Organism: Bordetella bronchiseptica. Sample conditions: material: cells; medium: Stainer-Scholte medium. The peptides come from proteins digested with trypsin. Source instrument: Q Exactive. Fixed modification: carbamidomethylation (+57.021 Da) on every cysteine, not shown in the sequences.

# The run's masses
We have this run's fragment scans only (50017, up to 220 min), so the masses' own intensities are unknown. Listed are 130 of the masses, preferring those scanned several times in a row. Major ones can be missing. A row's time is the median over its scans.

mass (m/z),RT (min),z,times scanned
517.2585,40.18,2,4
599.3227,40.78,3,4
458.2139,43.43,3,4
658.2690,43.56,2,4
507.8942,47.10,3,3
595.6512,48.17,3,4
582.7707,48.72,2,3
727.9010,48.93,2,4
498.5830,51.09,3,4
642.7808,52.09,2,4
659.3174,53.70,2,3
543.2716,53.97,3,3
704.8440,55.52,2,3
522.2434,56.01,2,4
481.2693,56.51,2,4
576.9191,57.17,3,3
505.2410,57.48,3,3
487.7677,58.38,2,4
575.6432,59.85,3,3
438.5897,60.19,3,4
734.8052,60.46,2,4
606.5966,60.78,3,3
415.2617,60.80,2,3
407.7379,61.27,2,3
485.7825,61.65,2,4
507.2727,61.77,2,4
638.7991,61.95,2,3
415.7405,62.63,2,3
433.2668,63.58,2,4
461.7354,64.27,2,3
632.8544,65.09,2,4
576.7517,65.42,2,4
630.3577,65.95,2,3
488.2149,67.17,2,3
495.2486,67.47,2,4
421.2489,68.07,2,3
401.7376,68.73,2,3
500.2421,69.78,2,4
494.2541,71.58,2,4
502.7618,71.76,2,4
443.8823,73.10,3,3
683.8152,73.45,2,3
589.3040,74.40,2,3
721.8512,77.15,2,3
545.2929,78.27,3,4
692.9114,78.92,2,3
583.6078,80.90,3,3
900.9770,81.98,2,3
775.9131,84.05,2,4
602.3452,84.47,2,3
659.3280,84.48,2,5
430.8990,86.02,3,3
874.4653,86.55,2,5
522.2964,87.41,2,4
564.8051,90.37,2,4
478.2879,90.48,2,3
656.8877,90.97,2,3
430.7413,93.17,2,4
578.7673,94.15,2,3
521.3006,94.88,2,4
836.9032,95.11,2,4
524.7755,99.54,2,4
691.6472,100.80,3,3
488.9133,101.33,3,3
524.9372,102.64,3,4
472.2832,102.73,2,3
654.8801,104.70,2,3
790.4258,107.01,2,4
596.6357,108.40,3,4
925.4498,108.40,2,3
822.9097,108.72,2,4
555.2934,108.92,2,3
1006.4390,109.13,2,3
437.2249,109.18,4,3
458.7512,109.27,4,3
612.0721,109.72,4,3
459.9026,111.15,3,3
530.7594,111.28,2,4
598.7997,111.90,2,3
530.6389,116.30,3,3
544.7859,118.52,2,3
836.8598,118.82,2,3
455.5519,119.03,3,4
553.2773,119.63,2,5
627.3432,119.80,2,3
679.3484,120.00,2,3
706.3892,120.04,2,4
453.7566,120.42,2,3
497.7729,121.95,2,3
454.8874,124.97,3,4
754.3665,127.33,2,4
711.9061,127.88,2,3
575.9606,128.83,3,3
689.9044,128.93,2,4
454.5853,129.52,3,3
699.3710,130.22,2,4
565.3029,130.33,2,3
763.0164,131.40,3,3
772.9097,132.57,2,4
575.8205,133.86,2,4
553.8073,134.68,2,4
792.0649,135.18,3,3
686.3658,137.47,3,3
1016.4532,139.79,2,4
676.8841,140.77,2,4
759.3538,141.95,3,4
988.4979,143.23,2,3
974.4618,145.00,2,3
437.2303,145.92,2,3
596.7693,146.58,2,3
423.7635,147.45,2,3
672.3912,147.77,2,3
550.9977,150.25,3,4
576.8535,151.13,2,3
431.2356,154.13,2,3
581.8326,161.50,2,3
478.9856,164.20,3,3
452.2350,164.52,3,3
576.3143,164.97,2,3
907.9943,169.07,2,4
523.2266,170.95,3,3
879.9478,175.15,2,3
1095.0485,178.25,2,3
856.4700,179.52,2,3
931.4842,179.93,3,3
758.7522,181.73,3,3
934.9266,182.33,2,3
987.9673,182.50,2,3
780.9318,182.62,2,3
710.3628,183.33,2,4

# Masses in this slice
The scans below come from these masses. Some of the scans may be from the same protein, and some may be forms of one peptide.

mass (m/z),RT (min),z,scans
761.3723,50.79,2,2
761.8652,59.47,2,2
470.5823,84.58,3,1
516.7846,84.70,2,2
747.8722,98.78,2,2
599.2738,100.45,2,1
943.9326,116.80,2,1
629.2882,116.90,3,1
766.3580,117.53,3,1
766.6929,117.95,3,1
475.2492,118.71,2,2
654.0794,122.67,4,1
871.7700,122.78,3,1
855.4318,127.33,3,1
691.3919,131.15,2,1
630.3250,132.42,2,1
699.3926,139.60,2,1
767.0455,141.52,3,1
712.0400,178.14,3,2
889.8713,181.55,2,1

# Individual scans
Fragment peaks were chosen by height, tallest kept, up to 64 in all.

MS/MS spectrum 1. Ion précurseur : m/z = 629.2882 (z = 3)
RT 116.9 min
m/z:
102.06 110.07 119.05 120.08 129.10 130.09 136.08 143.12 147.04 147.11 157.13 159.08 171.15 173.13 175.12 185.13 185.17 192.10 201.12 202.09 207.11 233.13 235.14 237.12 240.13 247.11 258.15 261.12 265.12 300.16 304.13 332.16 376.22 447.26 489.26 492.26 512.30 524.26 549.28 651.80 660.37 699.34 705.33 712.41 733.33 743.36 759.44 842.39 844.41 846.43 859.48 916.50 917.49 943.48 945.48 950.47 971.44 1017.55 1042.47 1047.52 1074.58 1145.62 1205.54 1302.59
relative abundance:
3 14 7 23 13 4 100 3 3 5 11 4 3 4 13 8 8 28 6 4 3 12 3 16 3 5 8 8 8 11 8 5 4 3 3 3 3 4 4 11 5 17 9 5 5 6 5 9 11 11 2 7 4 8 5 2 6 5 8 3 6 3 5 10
Ions assigned: y1 (175.12), y3 (489.26), y5 (705.33), y6 (842.39), y7 (971.44), y8 (1042.47), y9 (1205.54), y10 (1302.59), y10 2+ (651.80), y11 2+ (733.33), b2 (265.12), b2-H2O (247.11), b3-H2O (304.13), a2 (237.12), int TG (159.08), int YP-CO (233.13), int TGV-H2O (240.13), int TGV (258.15), int YP (261.12), int PYA (332.16), Imm-E (102.06), Imm-H (110.07), Imm-Y (136.08)
Rank 1: YTGVYPYAEHSEWQR
Certainty: 99%
Protein: UDP-3-O-acylglucosamine N-acyltransferase (lpxD, Q7WJ84)

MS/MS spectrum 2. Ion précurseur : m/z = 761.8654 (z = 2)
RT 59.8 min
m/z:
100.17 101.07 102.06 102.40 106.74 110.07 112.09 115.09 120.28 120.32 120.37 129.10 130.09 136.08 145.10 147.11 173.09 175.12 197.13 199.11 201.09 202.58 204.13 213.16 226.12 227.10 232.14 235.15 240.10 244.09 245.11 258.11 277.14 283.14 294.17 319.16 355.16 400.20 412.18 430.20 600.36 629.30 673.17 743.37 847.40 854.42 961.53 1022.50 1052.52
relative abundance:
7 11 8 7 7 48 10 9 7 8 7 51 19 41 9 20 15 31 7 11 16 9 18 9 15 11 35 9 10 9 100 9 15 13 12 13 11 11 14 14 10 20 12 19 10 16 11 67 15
Ions assigned: y1 (175.12), y2 (232.14), y6 (629.30), y9 (854.42), y11 (1022.50), b2 (173.09), b5 (430.20), b5-H2O (412.18), a2 (145.10), int PAG (226.12), int AEG-H2O (240.10), int AEG (258.11), int PQG (283.14), Imm-Q (101.07), Imm-E (102.06), Imm-R-NH3 (112.09)
Rank 1: TAEGAAPAGPAPQGN[Deamidated]GR
Certainty: 90%
Protein: Alpha/beta hydrolase family protein (L490_3806, A0ABR4RAW5)

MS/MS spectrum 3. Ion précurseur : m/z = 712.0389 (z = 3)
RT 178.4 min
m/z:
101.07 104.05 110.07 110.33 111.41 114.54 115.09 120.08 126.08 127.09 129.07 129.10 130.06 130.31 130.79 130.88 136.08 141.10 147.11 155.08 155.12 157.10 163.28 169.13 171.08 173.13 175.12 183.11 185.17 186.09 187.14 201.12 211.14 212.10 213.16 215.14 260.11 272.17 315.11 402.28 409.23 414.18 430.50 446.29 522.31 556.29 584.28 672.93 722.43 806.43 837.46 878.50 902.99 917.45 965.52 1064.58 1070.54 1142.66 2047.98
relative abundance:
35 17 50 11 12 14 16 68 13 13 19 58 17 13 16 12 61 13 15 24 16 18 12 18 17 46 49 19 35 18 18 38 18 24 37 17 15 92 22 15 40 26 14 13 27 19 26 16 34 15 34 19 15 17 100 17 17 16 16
Ions assigned: y1 (175.12), y2 (272.17), y3 (409.23), y4 (522.31), y6 (722.43), y7 (837.46), y9 (965.52), y10 (1064.58), b6 (584.28), b12 (1070.54), a6 (556.29), int GAG (186.09), int GPG (212.10), int PGC (315.11), int PGCV (414.18), Imm-H (110.07)
Rank 1: LGPGCVIGAGSTVGADSLLHPR
Certainty: 90%
Protein: UDP-3-O-acylglucosamine N-acyltransferase (lpxD, Q7WJ84)

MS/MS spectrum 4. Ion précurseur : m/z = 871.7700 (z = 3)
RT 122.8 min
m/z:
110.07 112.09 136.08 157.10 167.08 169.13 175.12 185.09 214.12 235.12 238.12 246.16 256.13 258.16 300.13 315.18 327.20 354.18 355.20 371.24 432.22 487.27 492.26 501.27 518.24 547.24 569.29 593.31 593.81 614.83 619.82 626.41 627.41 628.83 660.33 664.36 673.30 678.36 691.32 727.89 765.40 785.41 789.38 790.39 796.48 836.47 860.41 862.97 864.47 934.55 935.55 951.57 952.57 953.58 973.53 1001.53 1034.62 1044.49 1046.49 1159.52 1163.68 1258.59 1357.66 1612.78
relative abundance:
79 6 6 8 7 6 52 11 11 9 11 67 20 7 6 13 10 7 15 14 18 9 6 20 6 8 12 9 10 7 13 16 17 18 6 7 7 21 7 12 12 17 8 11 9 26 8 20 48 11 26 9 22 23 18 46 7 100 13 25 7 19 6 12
Ions assigned: y1 (175.12), y2 (246.16), y4 (432.22), y5 (547.24), y6 (660.33), y8 (860.41), y10 (1044.49), y11 (1159.52), y12 (1258.59), y13 (1357.66), y16 (1612.78), b3 (315.18), b9 (765.40), b10 (864.47), b11 (1001.53), b11 2+ (501.27), b13 2+ (593.31), b14 2+ (628.83), b15 2+ (678.36), b16 2+ (727.89), b17 2+ (785.41), b11-H2O 2+ (492.26), b14-H2O 2+ (619.82), a10 (836.47), a11 (973.53), int PS-H2O (167.08), int PS (185.09), int HP (235.12), int PSA-H2O (238.12), int PSA (256.13), int PSAV (355.20), int PSAVVD (569.29), Imm-H (110.07), Imm-R-NH3 (112.09), b13 2+ isotope (593.81)
Rank 1: ASRPAGPAGVHPSAVVDPSAEIDADAR
Certainty: 99%
Protein: UDP-3-O-acylglucosamine N-acyltransferase (lpxD, Q7WJ84)
Likely co-fragmented peptide: VGGANYQVPVEVRPVR, 2+, precursor 870.48. Ions: b2 (157.10), b3 (214.12), y3 (371.24), y5 (626.41), b8 (789.38), y8 (951.57)

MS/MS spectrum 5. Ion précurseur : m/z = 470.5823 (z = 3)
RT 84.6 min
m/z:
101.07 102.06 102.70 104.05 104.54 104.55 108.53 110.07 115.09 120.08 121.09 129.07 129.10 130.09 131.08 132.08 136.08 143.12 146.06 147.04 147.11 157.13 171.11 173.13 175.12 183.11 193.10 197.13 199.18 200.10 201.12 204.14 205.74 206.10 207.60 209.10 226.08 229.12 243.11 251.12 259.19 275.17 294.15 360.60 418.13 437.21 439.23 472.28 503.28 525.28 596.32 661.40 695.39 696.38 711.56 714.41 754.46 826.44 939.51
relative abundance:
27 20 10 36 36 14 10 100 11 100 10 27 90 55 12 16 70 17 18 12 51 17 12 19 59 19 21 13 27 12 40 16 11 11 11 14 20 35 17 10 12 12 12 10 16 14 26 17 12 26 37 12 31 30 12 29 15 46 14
Ions assigned: y1 (175.12), y4 (525.28), y5 (596.32), y6 (695.39), y7 (826.44), y8 (939.51), b2 (229.12), a2 (201.12), Imm-Q (101.07), Imm-M (104.05), Imm-H (110.07)
Rank 1: LDNQIMVAHNVR
Certainty: 99%
Protein: UDP-3-O-acylglucosamine N-acyltransferase (lpxD, Q7WJ84)

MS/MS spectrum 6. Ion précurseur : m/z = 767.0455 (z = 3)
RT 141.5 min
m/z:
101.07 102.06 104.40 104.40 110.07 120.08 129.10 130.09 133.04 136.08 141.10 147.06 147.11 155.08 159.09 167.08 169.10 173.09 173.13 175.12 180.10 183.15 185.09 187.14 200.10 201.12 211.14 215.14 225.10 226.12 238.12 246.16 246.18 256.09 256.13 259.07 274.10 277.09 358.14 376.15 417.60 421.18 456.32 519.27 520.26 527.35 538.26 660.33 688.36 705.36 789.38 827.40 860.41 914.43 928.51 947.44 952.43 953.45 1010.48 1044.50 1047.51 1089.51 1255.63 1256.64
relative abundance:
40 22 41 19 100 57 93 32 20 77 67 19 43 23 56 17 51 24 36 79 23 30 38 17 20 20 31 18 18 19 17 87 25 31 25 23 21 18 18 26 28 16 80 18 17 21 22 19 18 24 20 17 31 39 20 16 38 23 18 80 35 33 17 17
Against scan 4, this peptide measures about 314.17 Da lighter. The peaks in common include that scan's y1, y2, y6, y8 and y10.
Ions assigned: y1 (175.12), y2 (246.16), y6 (660.33), y7 (789.38), y8 (860.41), y9 (947.44), y10 (1044.50), y19 2+ (953.45), b2 (169.10), b3 (226.12), b14 (1255.63), a2 (141.10), int PSA-H2O (238.12), int PSA (256.13), Imm-E (102.06), Imm-H (110.07), b14 isotope (1256.64)
Rank 1: PAGPAGVHPSAVVDPSAEIDADAR
Certainty: 90%
Protein: UDP-3-O-acylglucosamine N-acyltransferase (lpxD, Q7WJ84)

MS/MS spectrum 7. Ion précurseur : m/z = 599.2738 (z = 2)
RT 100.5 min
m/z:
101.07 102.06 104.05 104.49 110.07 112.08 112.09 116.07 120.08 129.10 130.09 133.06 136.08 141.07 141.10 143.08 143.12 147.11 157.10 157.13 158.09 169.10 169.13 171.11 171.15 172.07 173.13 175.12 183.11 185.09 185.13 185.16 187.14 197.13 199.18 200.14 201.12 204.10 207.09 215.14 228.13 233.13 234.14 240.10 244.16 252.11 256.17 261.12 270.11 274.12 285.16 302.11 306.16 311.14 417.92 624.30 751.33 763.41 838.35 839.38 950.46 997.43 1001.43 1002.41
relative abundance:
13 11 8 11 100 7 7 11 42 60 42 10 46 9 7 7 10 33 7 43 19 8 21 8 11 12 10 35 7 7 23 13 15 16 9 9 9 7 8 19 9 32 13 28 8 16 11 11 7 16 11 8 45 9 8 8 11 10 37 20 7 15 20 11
Ions assigned: y1 (175.12), y2 (306.16), y6 (751.33), y7 (838.35), y8 (1001.43), b2 (197.13), y1-NH3 (158.09), a2 (169.13), Imm-M (104.05), Imm-R-NH3 (112.09), Imm-Y (136.08)
Rank 1: VPYSACVDMR
Certainty: 99%
Protein: NMT1/THI5-like protein (L490_4793, A0ABR4RFM1)

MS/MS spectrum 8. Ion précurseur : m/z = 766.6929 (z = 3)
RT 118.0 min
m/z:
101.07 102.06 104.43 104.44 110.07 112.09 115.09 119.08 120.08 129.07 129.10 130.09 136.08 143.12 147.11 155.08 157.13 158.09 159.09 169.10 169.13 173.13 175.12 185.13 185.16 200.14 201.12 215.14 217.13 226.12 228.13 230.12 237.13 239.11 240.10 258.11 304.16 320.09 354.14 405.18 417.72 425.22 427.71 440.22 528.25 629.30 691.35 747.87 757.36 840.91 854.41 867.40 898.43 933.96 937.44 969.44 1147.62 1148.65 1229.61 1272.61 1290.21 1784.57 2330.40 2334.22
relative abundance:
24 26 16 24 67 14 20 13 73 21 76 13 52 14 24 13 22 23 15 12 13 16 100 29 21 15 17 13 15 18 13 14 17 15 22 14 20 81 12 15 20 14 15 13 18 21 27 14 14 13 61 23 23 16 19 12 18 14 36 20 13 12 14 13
Ions assigned: y1 (175.12), y4 (528.25), y5 (629.30), y6 (757.36), y7 (854.41), y7 2+ (427.71), y8 (969.44), b2 (258.11), b8 (937.44), y1-NH3 (158.09), b2-H2O (240.10), b3-H2O (354.14), a1 (102.06), a2 (230.12), Imm-Q (101.07), Imm-H (110.07), Imm-R-NH3 (112.09), Imm-F (120.08)
Rank 1: EQNVVHTEPFFDPQTHTDR with an M+1 precursor
Certainty: 90%
Protein: Adenine deaminase (BB1254, Q7WMY6)

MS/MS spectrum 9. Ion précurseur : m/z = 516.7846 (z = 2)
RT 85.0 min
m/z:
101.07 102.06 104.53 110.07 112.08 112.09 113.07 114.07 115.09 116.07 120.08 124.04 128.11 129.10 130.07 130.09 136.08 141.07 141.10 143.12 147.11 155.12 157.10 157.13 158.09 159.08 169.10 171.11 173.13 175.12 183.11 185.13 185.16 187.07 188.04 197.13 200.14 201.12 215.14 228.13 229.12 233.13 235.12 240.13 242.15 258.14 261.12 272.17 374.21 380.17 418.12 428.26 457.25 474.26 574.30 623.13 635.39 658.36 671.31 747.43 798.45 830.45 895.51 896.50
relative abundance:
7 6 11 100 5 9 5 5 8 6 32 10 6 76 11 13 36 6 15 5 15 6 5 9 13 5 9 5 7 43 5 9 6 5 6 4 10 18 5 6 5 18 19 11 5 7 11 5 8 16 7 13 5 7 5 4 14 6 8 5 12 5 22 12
Ions assigned: y1 (175.12), y5 (635.39), y6 (798.45), y7 (895.51), b2 (235.12), y1-NH3 (158.09), b3-H2O (380.17), int PYL (374.21), Imm-H (110.07), Imm-R-NH3 (112.09), Imm-Y (136.08)
Rank 1: HPYLLYAR
Certainty: 95%
Protein: UDP-3-O-acylglucosamine N-acyltransferase (lpxD, Q7WJ84)

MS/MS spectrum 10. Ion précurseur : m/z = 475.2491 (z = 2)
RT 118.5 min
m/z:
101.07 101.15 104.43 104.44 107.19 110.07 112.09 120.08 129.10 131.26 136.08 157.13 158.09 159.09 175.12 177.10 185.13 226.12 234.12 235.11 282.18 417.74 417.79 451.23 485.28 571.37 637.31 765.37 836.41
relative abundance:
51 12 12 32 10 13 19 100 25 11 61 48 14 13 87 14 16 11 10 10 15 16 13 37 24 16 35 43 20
Ions assigned: y1 (175.12), y3 (451.23), y4 (637.31), y5 (765.37), y6 (836.41), b2 (185.13), y1-NH3 (158.09), a2 (157.13), Imm-Q (101.07), Imm-R-NH3 (112.09), Imm-F (120.08), Imm-W (159.09)
Rank 1: LAQWFER
Certainty: 99%
Protein: UDP-3-O-acylglucosamine N-acyltransferase (lpxD, Q7WJ84)

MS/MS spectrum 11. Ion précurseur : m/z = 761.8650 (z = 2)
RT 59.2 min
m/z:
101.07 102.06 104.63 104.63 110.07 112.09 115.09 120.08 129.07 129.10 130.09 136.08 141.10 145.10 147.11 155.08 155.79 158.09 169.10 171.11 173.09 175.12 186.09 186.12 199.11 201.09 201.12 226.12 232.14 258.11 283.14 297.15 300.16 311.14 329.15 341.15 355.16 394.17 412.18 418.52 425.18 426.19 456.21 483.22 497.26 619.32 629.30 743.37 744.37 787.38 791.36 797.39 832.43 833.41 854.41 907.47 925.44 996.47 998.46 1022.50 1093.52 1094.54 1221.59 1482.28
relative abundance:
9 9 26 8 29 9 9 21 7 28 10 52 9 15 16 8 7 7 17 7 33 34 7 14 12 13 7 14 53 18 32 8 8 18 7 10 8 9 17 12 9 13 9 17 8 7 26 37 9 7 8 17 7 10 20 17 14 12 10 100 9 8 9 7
Same precursor as scan 2. The peaks in common include scan 2's b2, y1, y2, y6, y9 and y11.
Ions assigned: y1 (175.12), y2 (232.14), y6 (629.30), y8 (797.39), y9 (854.41), y10 (925.44), y11 (1022.50), y12 (1093.52), y14 (1221.59), b2 (173.09), y1-NH3 (158.09), b2-H2O (155.08), b4-H2O (341.15), b5-H2O (412.18), b6-H2O (483.22), a2 (145.10), int PAG (226.12), int AEG (258.11), int APQ (297.15), int AEGA (329.15), Imm-Q (101.07), Imm-E (102.06), Imm-R-NH3 (112.09)
Rank 1: TAEGAAPAGPAPQGN[Deamidated]GR
Certainty: 98%
Protein: Alpha/beta hydrolase family protein (L490_3806, A0ABR4RAW5)

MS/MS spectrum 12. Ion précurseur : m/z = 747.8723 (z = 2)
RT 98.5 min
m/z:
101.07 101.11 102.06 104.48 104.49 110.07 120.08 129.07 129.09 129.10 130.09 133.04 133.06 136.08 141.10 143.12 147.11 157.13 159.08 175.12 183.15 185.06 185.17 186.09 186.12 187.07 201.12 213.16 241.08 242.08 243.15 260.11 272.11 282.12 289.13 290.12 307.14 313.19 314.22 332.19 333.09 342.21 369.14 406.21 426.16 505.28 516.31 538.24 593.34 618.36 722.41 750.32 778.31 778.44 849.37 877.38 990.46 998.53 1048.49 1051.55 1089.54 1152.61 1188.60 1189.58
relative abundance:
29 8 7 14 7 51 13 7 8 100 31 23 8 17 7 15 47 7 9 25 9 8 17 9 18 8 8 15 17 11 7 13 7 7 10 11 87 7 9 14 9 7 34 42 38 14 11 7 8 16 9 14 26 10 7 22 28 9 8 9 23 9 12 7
Ions assigned: y1 (147.11), y2 (307.14), y3 (406.21), y4 (505.28), y5 (618.36), b2 (241.08), b3 (369.14), b4 (426.16), b8 (778.31), b9 (877.38), b10 (990.46), b11 (1089.54), b12 (1188.60), y1-H2O (129.10), y1-NH3 (130.09), y2-H2O (289.13), y2-NH3 (290.12), a8 (750.32), int GA (129.07), int AS (159.08), int VL-CO (185.17), int QG (186.09), int VL (213.16), int VC (260.11), int SGH (282.12), Imm-Q (101.07), Imm-K (101.11), Imm-E (102.06), Imm-H (110.07), Imm-C(cam) (133.04)
Rank 1: [Gln->pyro-Glu]-QEQGASGHVLVVCK
Certainty: 99%
Protein: UDP-3-O-acylglucosamine N-acyltransferase (lpxD, Q7WJ84)

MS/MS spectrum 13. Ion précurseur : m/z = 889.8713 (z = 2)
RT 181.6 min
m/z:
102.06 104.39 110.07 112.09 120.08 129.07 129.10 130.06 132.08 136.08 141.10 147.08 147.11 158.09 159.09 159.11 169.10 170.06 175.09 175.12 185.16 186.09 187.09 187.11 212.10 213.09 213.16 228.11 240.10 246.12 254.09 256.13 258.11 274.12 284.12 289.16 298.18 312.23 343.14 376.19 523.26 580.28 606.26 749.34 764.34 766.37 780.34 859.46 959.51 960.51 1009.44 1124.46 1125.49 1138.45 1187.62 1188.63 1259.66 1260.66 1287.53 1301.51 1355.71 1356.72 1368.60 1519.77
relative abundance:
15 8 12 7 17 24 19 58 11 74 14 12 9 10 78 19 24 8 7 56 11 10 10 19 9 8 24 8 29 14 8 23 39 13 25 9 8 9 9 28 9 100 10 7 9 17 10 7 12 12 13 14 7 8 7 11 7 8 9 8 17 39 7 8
Ions assigned: nothing assigned
Rank 1: no reliable match

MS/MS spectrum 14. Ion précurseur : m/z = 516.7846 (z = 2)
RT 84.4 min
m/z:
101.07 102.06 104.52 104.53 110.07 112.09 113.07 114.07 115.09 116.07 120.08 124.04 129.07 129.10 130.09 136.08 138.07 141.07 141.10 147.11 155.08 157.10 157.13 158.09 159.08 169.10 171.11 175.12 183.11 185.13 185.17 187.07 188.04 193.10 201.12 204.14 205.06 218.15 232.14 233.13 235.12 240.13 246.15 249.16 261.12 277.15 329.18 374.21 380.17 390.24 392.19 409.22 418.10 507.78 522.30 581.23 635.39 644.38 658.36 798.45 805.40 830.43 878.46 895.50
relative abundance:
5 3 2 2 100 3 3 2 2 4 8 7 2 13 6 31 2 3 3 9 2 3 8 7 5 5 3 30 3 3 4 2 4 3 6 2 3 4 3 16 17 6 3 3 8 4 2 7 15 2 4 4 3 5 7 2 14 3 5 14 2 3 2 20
Same precursor as scan 9. Shared peaks include that scan's b2, y1, y5, y6 and y7.
Ions assigned: y1 (175.12), y2 (246.15), y3 (409.22), y4 (522.30), y5 (635.39), y6 (798.45), y7 (895.50), b2 (235.12), y1-NH3 (158.09), y3-NH3 (392.19), b3-H2O (380.17), p-H2O 2+ (507.78), int PY-CO (233.13), int YL-CO (249.16), int PY (261.12), int YL (277.15), int PYL (374.21), int YLL (390.24), Imm-H (110.07), Imm-R-NH3 (112.09), Imm-Y (136.08)
Rank 1: HPYLLYAR
Certainty: 99%
Protein: UDP-3-O-acylglucosamine N-acyltransferase (lpxD, Q7WJ84)

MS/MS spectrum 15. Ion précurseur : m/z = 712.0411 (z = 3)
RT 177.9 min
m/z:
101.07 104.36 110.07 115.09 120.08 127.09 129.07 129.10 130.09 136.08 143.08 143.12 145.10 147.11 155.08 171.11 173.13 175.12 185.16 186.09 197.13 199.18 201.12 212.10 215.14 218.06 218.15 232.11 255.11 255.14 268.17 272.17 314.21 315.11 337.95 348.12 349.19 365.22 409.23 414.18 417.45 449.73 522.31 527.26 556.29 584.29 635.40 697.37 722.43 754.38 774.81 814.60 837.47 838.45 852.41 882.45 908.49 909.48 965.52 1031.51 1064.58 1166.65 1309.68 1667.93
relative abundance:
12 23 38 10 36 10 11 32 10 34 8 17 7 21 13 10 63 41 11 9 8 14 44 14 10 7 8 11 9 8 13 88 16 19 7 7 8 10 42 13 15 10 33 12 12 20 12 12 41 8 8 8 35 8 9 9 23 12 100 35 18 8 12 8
Same precursor as scan 3. The peaks in common include scan 3's y1, y2, y3, y4, y6, y7, y9 and y10.
Ions assigned: y1 (175.12), y2 (272.17), y3 (409.23), y4 (522.31), y5 (635.40), y6 (722.43), y7 (837.47), y8 (908.49), y9 (965.52), y10 (1064.58), y13 (1309.68), b2 (171.11), b3 (268.17), b6 (584.29), b7 (697.37), b8 (754.38), b10 (882.45), y2-NH3 (255.14), a2 (143.12), a6 (556.29), int GA-CO (101.07), int GP-CO (127.09), int GA (129.07), int GP (155.08), int TV-CO (173.13), int GAG (186.09), int TV (201.12), int GPG (212.10), int GC (218.06), int SLL (314.21), int PGC (315.11), int PGCV (414.18), int PGCVI (527.26), Imm-H (110.07)
Rank 1: LGPGCVIGAGSTVGADSLLHPR
Certainty: 99%
Protein: UDP-3-O-acylglucosamine N-acyltransferase (lpxD, Q7WJ84)

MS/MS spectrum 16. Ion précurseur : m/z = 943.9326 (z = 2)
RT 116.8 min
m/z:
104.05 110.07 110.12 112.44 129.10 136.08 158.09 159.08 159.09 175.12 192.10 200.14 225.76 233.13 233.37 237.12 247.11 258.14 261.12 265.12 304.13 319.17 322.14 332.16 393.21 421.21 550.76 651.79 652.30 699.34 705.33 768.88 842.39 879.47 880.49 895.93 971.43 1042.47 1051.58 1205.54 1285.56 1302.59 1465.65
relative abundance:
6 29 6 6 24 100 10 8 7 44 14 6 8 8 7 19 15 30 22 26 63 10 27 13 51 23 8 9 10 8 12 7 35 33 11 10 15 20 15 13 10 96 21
Ions assigned: y1 (175.12), y5 (705.33), y6 (842.39), y7 (971.43), y8 (1042.47), y9 (1205.54), y10 (1302.59), y10 2+ (651.79), y11 (1465.65), b2 (265.12), b3 (322.14), b4 (421.21), y1-NH3 (158.09), y10-NH3 (1285.56), b2-H2O (247.11), b3-H2O (304.13), a2 (237.12), a4 (393.21), int TG (159.08), int YP-CO (233.13), int TGV (258.14), int YP (261.12), int PYA (332.16), Imm-H (110.07), Imm-Y (136.08), Imm-W (159.09)
Rank 1: YTGVYPYAEHSEWQR with an M+1 precursor
Certainty: 99%
Protein: UDP-3-O-acylglucosamine N-acyltransferase (lpxD, Q7WJ84)

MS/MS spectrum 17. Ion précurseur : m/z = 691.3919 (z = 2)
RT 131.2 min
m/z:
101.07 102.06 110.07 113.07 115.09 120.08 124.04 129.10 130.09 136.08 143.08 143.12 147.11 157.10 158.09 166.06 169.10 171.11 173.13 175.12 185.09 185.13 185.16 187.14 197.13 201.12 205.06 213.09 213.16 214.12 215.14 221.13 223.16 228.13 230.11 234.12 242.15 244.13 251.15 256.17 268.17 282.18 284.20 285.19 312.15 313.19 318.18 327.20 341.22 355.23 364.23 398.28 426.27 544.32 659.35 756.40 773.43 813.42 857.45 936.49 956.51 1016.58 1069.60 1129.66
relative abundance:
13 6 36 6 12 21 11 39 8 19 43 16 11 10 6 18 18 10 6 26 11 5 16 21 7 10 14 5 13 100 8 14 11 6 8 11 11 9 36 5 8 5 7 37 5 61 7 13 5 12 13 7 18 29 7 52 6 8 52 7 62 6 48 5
Ions assigned: y1 (175.12), y5 (544.32), y6 (659.35), y7 (756.40), y8 (857.45), y9 (956.51), y10 (1069.60), b2 (143.08), b3 (214.12), b4 (313.19), b5 (426.27), y1-NH3 (158.09), a2 (115.09), a4 (285.19), a5 (398.28), int AV-CO (143.12), int AV (171.11), int VT-CO (173.13), int PD-CO (185.09), int VI-CO (185.16), int VT (201.12), int PD (213.09), int VI (213.16), int AAV (242.15), int AVI (284.20), int PDV (312.15), int AAVI (355.23), Imm-Q (101.07)
Rank 1: AAAVIVTPDVAQAR
Certainty: 99%
Protein: UDP-3-O-acylglucosamine N-acyltransferase (lpxD, Q7WJ84)

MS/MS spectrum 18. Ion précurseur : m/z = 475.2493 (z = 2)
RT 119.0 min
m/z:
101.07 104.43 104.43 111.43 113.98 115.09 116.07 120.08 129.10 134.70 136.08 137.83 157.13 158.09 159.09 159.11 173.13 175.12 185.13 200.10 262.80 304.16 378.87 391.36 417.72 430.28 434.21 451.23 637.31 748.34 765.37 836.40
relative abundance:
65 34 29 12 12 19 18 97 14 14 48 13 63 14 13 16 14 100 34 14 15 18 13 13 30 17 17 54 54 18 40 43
The same precursor as scan 10. The peaks in common include scan 10's b2, y1, y3, y4, y5 and y6.
Ions assigned: y1 (175.12), y2 (304.16), y3 (451.23), y4 (637.31), y5 (765.37), y6 (836.40), b2 (185.13), y1-NH3 (158.09), y5-NH3 (748.34), a2 (157.13), int AQ (200.10), Imm-Q (101.07), Imm-F (120.08), Imm-W (159.09)
Rank 1: LAQWFER
Certainty: 99%
Protein: UDP-3-O-acylglucosamine N-acyltransferase (lpxD, Q7WJ84)

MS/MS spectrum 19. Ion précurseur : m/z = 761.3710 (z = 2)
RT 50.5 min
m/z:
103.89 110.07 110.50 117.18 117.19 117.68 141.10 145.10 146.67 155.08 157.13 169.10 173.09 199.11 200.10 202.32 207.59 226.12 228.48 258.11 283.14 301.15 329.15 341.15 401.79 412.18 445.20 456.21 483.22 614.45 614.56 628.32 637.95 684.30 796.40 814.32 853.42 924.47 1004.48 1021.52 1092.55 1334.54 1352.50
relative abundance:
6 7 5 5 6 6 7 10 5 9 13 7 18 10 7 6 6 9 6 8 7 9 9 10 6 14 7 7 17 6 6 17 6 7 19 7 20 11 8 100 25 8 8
Compared with scan 11, the neutral mass is about 0.99 Da lighter. Recurring here: scan 11's b2. Shifted by that mass: scan 11's y6 to 628.32, y8 to 796.40, y9 to 853.42, y10 to 924.47, y11 to 1021.52.
Ions assigned: y6 (628.32), y8 (796.40), y9 (853.42), y10 (924.47), y11 (1021.52), y12 (1092.55), b2 (173.09), y11-NH3 (1004.48), b2-H2O (155.08), b4-H2O (341.15), b5-H2O (412.18), b6-H2O (483.22), a2 (145.10), int AP-CO (141.10), int AP (169.10), int GAA (200.10), int PQ (226.12), int AEG (258.11), int PQG (283.14), int AEGA (329.15)
Rank 1: TAEGAAPAGPAPQGNGR
Certainty: 90%
Protein: Alpha/beta hydrolase family protein (L490_3806, A0ABR4RAW5)

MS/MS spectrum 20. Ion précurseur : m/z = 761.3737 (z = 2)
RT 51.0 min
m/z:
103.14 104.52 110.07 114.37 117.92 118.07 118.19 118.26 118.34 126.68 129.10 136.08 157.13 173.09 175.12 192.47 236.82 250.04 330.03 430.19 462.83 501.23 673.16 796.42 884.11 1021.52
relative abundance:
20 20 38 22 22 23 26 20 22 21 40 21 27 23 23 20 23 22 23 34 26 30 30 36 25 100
The same precursor as scan 19. Recurring here: scan 19's b2, y8 and y11.
Ions assigned: y1 (175.12), y8 (796.42), y11 (1021.52), b2 (173.09), b5 (430.19), b6 (501.23)
Rank 1: TAEGAAPAGPAPQGNGR
Certainty: 90%
Protein: Alpha/beta hydrolase family protein (L490_3806, A0ABR4RAW5)

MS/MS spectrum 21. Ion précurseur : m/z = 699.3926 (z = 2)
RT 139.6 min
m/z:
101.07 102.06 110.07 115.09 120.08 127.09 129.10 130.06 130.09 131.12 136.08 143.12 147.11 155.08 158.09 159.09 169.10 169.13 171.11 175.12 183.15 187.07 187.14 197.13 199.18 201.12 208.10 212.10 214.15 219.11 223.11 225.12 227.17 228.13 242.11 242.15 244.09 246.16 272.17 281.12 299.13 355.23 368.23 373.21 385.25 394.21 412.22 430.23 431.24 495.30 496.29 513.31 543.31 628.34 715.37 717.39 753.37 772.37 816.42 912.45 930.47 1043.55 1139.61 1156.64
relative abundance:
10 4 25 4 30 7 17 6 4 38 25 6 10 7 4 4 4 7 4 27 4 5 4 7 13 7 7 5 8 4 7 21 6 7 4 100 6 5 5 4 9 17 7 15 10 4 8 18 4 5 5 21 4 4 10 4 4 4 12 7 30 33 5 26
Ions assigned: y1 (175.12), y3 (385.25), y4 (513.31), y5 (628.34), y6 (715.37), y7 (816.42), y8 (930.47), y9 (1043.55), y10 (1156.64), b2 (242.15), b3 (355.23), y1-NH3 (158.09), y3-NH3 (368.23), y4-H2O (495.30), y4-NH3 (496.29), y8-H2O (912.45), y10-NH3 (1139.61), b2-NH3 (225.12), a2 (214.15), int II-CO (199.18), int II (227.17), int IN (228.13), int DQ (244.09), Imm-Q (101.07)
Rank 1: LQIINTSDQPLR
Certainty: 99%
Protein: Cytochrome c oxidase accessory protein CcoG (ccoG, A0ABR4R9L2)

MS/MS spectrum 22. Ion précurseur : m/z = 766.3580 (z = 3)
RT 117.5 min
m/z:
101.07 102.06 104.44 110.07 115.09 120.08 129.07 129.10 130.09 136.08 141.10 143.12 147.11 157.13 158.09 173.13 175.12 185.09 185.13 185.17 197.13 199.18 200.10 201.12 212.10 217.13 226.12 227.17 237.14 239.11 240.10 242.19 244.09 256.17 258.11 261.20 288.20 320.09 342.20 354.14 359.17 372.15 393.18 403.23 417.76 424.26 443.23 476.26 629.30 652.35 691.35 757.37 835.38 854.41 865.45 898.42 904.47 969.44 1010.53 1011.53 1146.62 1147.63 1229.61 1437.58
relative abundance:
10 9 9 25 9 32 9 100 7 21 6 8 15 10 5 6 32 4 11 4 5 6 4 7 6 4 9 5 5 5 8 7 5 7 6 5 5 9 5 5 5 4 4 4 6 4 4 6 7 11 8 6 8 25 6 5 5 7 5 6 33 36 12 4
Ions assigned: y1 (175.12), y5 (629.30), y6 (757.37), y7 (854.41), y8 (969.44), b2 (258.11), b3 (372.15), y1-NH3 (158.09), b2-H2O (240.10), b3-H2O (354.14), a1 (102.06), Imm-Q (101.07), Imm-H (110.07), Imm-F (120.08)
Rank 1: EQNVVHTEPFFDPQTHTDR
Certainty: 90%
Protein: Adenine deaminase (BB1254, Q7WMY6)

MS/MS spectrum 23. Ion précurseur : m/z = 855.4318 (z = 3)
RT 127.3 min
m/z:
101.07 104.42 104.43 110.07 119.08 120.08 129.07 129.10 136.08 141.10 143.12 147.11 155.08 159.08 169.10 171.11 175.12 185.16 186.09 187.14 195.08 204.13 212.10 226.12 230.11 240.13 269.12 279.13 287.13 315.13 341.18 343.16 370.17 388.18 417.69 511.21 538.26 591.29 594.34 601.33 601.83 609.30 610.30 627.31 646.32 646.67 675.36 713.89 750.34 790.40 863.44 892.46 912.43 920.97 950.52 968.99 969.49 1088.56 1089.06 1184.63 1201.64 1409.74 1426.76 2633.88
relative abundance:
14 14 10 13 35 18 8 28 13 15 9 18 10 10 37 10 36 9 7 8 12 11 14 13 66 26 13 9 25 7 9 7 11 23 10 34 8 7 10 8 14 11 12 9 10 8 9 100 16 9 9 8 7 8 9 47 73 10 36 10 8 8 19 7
Ions assigned: y1 (175.12), y6 (594.34), y11 (1201.64), y11 2+ (601.33), y13 (1426.76), y13 2+ (713.89), y16 2+ (863.44), y19 2+ (968.99), y22 2+ (1088.56), b2 (230.11), b3 (287.13), b4 (388.18), b7 (627.31), y11-NH3 (1184.63), y13-NH3 (1409.74), b2-H2O (212.10), b3-H2O (269.12), b4-H2O (370.17), b6-H2O (538.26), b7-H2O (609.30), int PA-CO (141.10), int PG (155.08), int GT (159.08), int PA (169.10), int QG (186.09), int PQ (226.12), int PAA (240.13), int TPAA (341.18), int PGGPSD (511.21), Imm-Q (101.07), y11 2+ isotope (601.83), b7-H2O isotope (610.30), y19 2+ isotope (969.49), y22 2+ isotope (1089.06)
Rank 1: TQGTPAAPGGPSDPQPPAWRPAPGPR with an M+1 precursor
Certainty: 90%
Protein: Cytochrome c oxidase accessory protein CcoG (ccoG, A0ABR4R9L2)

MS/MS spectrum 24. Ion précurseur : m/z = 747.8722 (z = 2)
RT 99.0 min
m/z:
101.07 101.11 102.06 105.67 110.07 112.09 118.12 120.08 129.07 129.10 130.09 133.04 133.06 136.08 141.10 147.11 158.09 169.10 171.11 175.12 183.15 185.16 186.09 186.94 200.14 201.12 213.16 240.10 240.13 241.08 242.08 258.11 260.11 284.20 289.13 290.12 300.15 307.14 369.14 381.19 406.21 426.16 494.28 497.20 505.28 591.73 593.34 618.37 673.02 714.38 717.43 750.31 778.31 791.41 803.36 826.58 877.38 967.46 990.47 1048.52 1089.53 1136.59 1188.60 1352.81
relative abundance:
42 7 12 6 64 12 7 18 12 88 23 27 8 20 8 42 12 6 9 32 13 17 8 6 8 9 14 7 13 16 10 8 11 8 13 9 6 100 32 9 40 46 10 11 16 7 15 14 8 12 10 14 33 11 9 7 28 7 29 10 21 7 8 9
Same precursor as scan 12. Shared peaks include scan 12's b10, b11, b12, y1, y2, y3, y4 and y5.
Ions assigned: y1 (147.11), y2 (307.14), y3 (406.21), y4 (505.28), y5 (618.37), y6 (717.43), b2 (241.08), b3 (369.14), b4 (426.16), b5 (497.20), b8 (778.31), b9 (877.38), b10 (990.47), b11 (1089.53), b12 (1188.60), y1-H2O (129.10), y1-NH3 (130.09), y2-H2O (289.13), y2-NH3 (290.12), a8 (750.31), int GA (129.07), int QG-CO (158.09), int VL-CO (185.16), int QG (186.09), int VL (213.16), int EQ-H2O (240.10), int EQ (258.11), int VC (260.11), int SGHV (381.19), Imm-Q (101.07), Imm-K (101.11), Imm-E (102.06), Imm-H (110.07), Imm-C(cam) (133.04)
Rank 1: [Gln->pyro-Glu]-QEQGASGHVLVVCK
Certainty: 99%
Protein: UDP-3-O-acylglucosamine N-acyltransferase (lpxD, Q7WJ84)

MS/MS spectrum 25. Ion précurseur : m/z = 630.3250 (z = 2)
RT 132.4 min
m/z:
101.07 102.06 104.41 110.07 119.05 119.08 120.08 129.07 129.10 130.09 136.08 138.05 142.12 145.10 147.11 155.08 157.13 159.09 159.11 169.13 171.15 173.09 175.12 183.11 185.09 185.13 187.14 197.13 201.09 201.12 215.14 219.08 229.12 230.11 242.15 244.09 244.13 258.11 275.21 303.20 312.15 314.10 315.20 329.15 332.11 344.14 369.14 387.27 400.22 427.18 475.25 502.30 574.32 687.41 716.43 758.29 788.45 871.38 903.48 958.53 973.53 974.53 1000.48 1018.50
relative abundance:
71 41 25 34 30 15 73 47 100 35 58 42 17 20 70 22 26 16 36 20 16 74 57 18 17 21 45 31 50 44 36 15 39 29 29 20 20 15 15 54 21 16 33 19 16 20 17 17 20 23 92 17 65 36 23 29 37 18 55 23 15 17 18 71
Ions assigned: y1 (147.11), y3 (303.20), y5 (475.25), y6 (574.32), y8 (788.45), y9 (903.48), y10 (1018.50), b2 (129.07), b3 (242.15), y1-H2O (129.10), y1-NH3 (130.09), y4-H2O (400.22), a2 (101.07), int DDT-H2O (314.10), int VGDG (329.15), int DDT (332.11), int LDD (344.14)
Rank 1: GALDDTIVGDGVK
Certainty: 99%
Protein: UDP-3-O-acylglucosamine N-acyltransferase (lpxD, Q7WJ84)

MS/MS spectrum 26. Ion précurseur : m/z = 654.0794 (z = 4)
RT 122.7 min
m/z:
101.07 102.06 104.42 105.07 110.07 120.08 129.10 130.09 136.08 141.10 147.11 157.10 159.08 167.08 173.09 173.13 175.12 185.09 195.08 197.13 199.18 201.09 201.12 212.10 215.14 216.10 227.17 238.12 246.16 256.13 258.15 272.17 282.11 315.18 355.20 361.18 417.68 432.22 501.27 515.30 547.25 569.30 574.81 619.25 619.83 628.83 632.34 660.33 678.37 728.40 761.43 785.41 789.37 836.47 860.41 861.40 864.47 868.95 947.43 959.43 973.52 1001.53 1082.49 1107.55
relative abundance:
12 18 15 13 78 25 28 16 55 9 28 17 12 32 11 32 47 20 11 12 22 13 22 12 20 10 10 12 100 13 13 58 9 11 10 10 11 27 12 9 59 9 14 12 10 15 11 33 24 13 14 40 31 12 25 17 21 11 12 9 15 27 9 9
The same neutral mass as scan 4, in a different charge state and at about the same time. The peaks in common include scan 4's b15 2+, b17 2+, y1, y2, y4, y5, y6 and y8.
Ions assigned: y1 (175.12), y2 (246.16), y3 (361.18), y4 (432.22), y5 (547.25), y6 (660.33), y7 (789.37), y8 (860.41), y9 (947.43), b2 (159.08), b3 (315.18), b10 (864.47), b11 (1001.53), b11 2+ (501.27), b14 2+ (628.83), b15 2+ (678.37), b17 2+ (785.41), b14-H2O 2+ (619.83), b19-NH3 2+ (868.95), a10 (836.47), int GV-CO (129.10), int GV (157.10), int PS-H2O (167.08), int AE-CO (173.09), int PS (185.09), int AE (201.09), int PSA-H2O (238.12), int PSA (256.13), int SAV (258.15), int PSAV (355.20), Imm-E (102.06), Imm-H (110.07)
Rank 1: ASRPAGPAGVHPSAVVDPSAEIDADAR
Certainty: 99%
Protein: UDP-3-O-acylglucosamine N-acyltransferase (lpxD, Q7WJ84)

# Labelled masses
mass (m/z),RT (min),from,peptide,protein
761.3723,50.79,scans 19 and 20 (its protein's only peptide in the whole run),TAEGAAPAGPAPQGNGR,Alpha/beta hydrolase family protein (A0ABR4RAW5) (rests on one peptide)
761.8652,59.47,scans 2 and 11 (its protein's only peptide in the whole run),TAEGAAPAGPAPQGN[Deamidated]GR,Alpha/beta hydrolase family protein (A0ABR4RAW5) (rests on one peptide)
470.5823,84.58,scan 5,LDNQIMVAHNVR,lpxD
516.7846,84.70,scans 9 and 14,HPYLLYAR,lpxD
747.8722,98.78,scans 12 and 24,[Gln->pyro-Glu]-QEQGASGHVLVVCK,lpxD
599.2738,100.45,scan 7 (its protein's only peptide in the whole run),VPYSACVDMR,NMT1/THI5-like protein (A0ABR4RFM1) (rests on one peptide)
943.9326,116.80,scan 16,YTGVYPYAEHSEWQR with an M+1 precursor,lpxD
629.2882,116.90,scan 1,YTGVYPYAEHSEWQR,lpxD
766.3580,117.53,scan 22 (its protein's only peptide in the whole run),EQNVVHTEPFFDPQTHTDR,BB1254 (rests on one peptide)
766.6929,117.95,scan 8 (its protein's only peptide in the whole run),EQNVVHTEPFFDPQTHTDR with an M+1 precursor,BB1254 (rests on one peptide)
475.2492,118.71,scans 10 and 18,LAQWFER,lpxD
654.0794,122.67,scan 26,ASRPAGPAGVHPSAVVDPSAEIDADAR,lpxD
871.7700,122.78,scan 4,ASRPAGPAGVHPSAVVDPSAEIDADAR,lpxD
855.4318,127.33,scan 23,TQGTPAAPGGPSDPQPPAWRPAPGPR with an M+1 precursor,ccoG
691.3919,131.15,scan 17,AAAVIVTPDVAQAR,lpxD
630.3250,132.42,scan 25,GALDDTIVGDGVK,lpxD
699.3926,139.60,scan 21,LQIINTSDQPLR,ccoG
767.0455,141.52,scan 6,PAGPAGVHPSAVVDPSAEIDADAR,lpxD
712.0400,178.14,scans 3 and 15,LGPGCVIGAGSTVGADSLLHPR,lpxD
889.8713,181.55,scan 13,no label,-

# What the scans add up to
- Scans 1, 3, 4, 5, 6, 9, 10, 12, 14, 15, 16, 17, 18, 24, 25 and 26: 10 peptides of UDP-3-O-acylglucosamine N-acyltransferase (lpxD, Q7WJ84). These scans cover residues 71-140, 159-180, 245-269 and 328-342 of its 363 residues.
- Scans 21 and 23: 2 peptides of Cytochrome c oxidase accessory protein CcoG (ccoG, A0ABR4R9L2). These scans cover residues 2-27 and 409-420 of its 496 residues.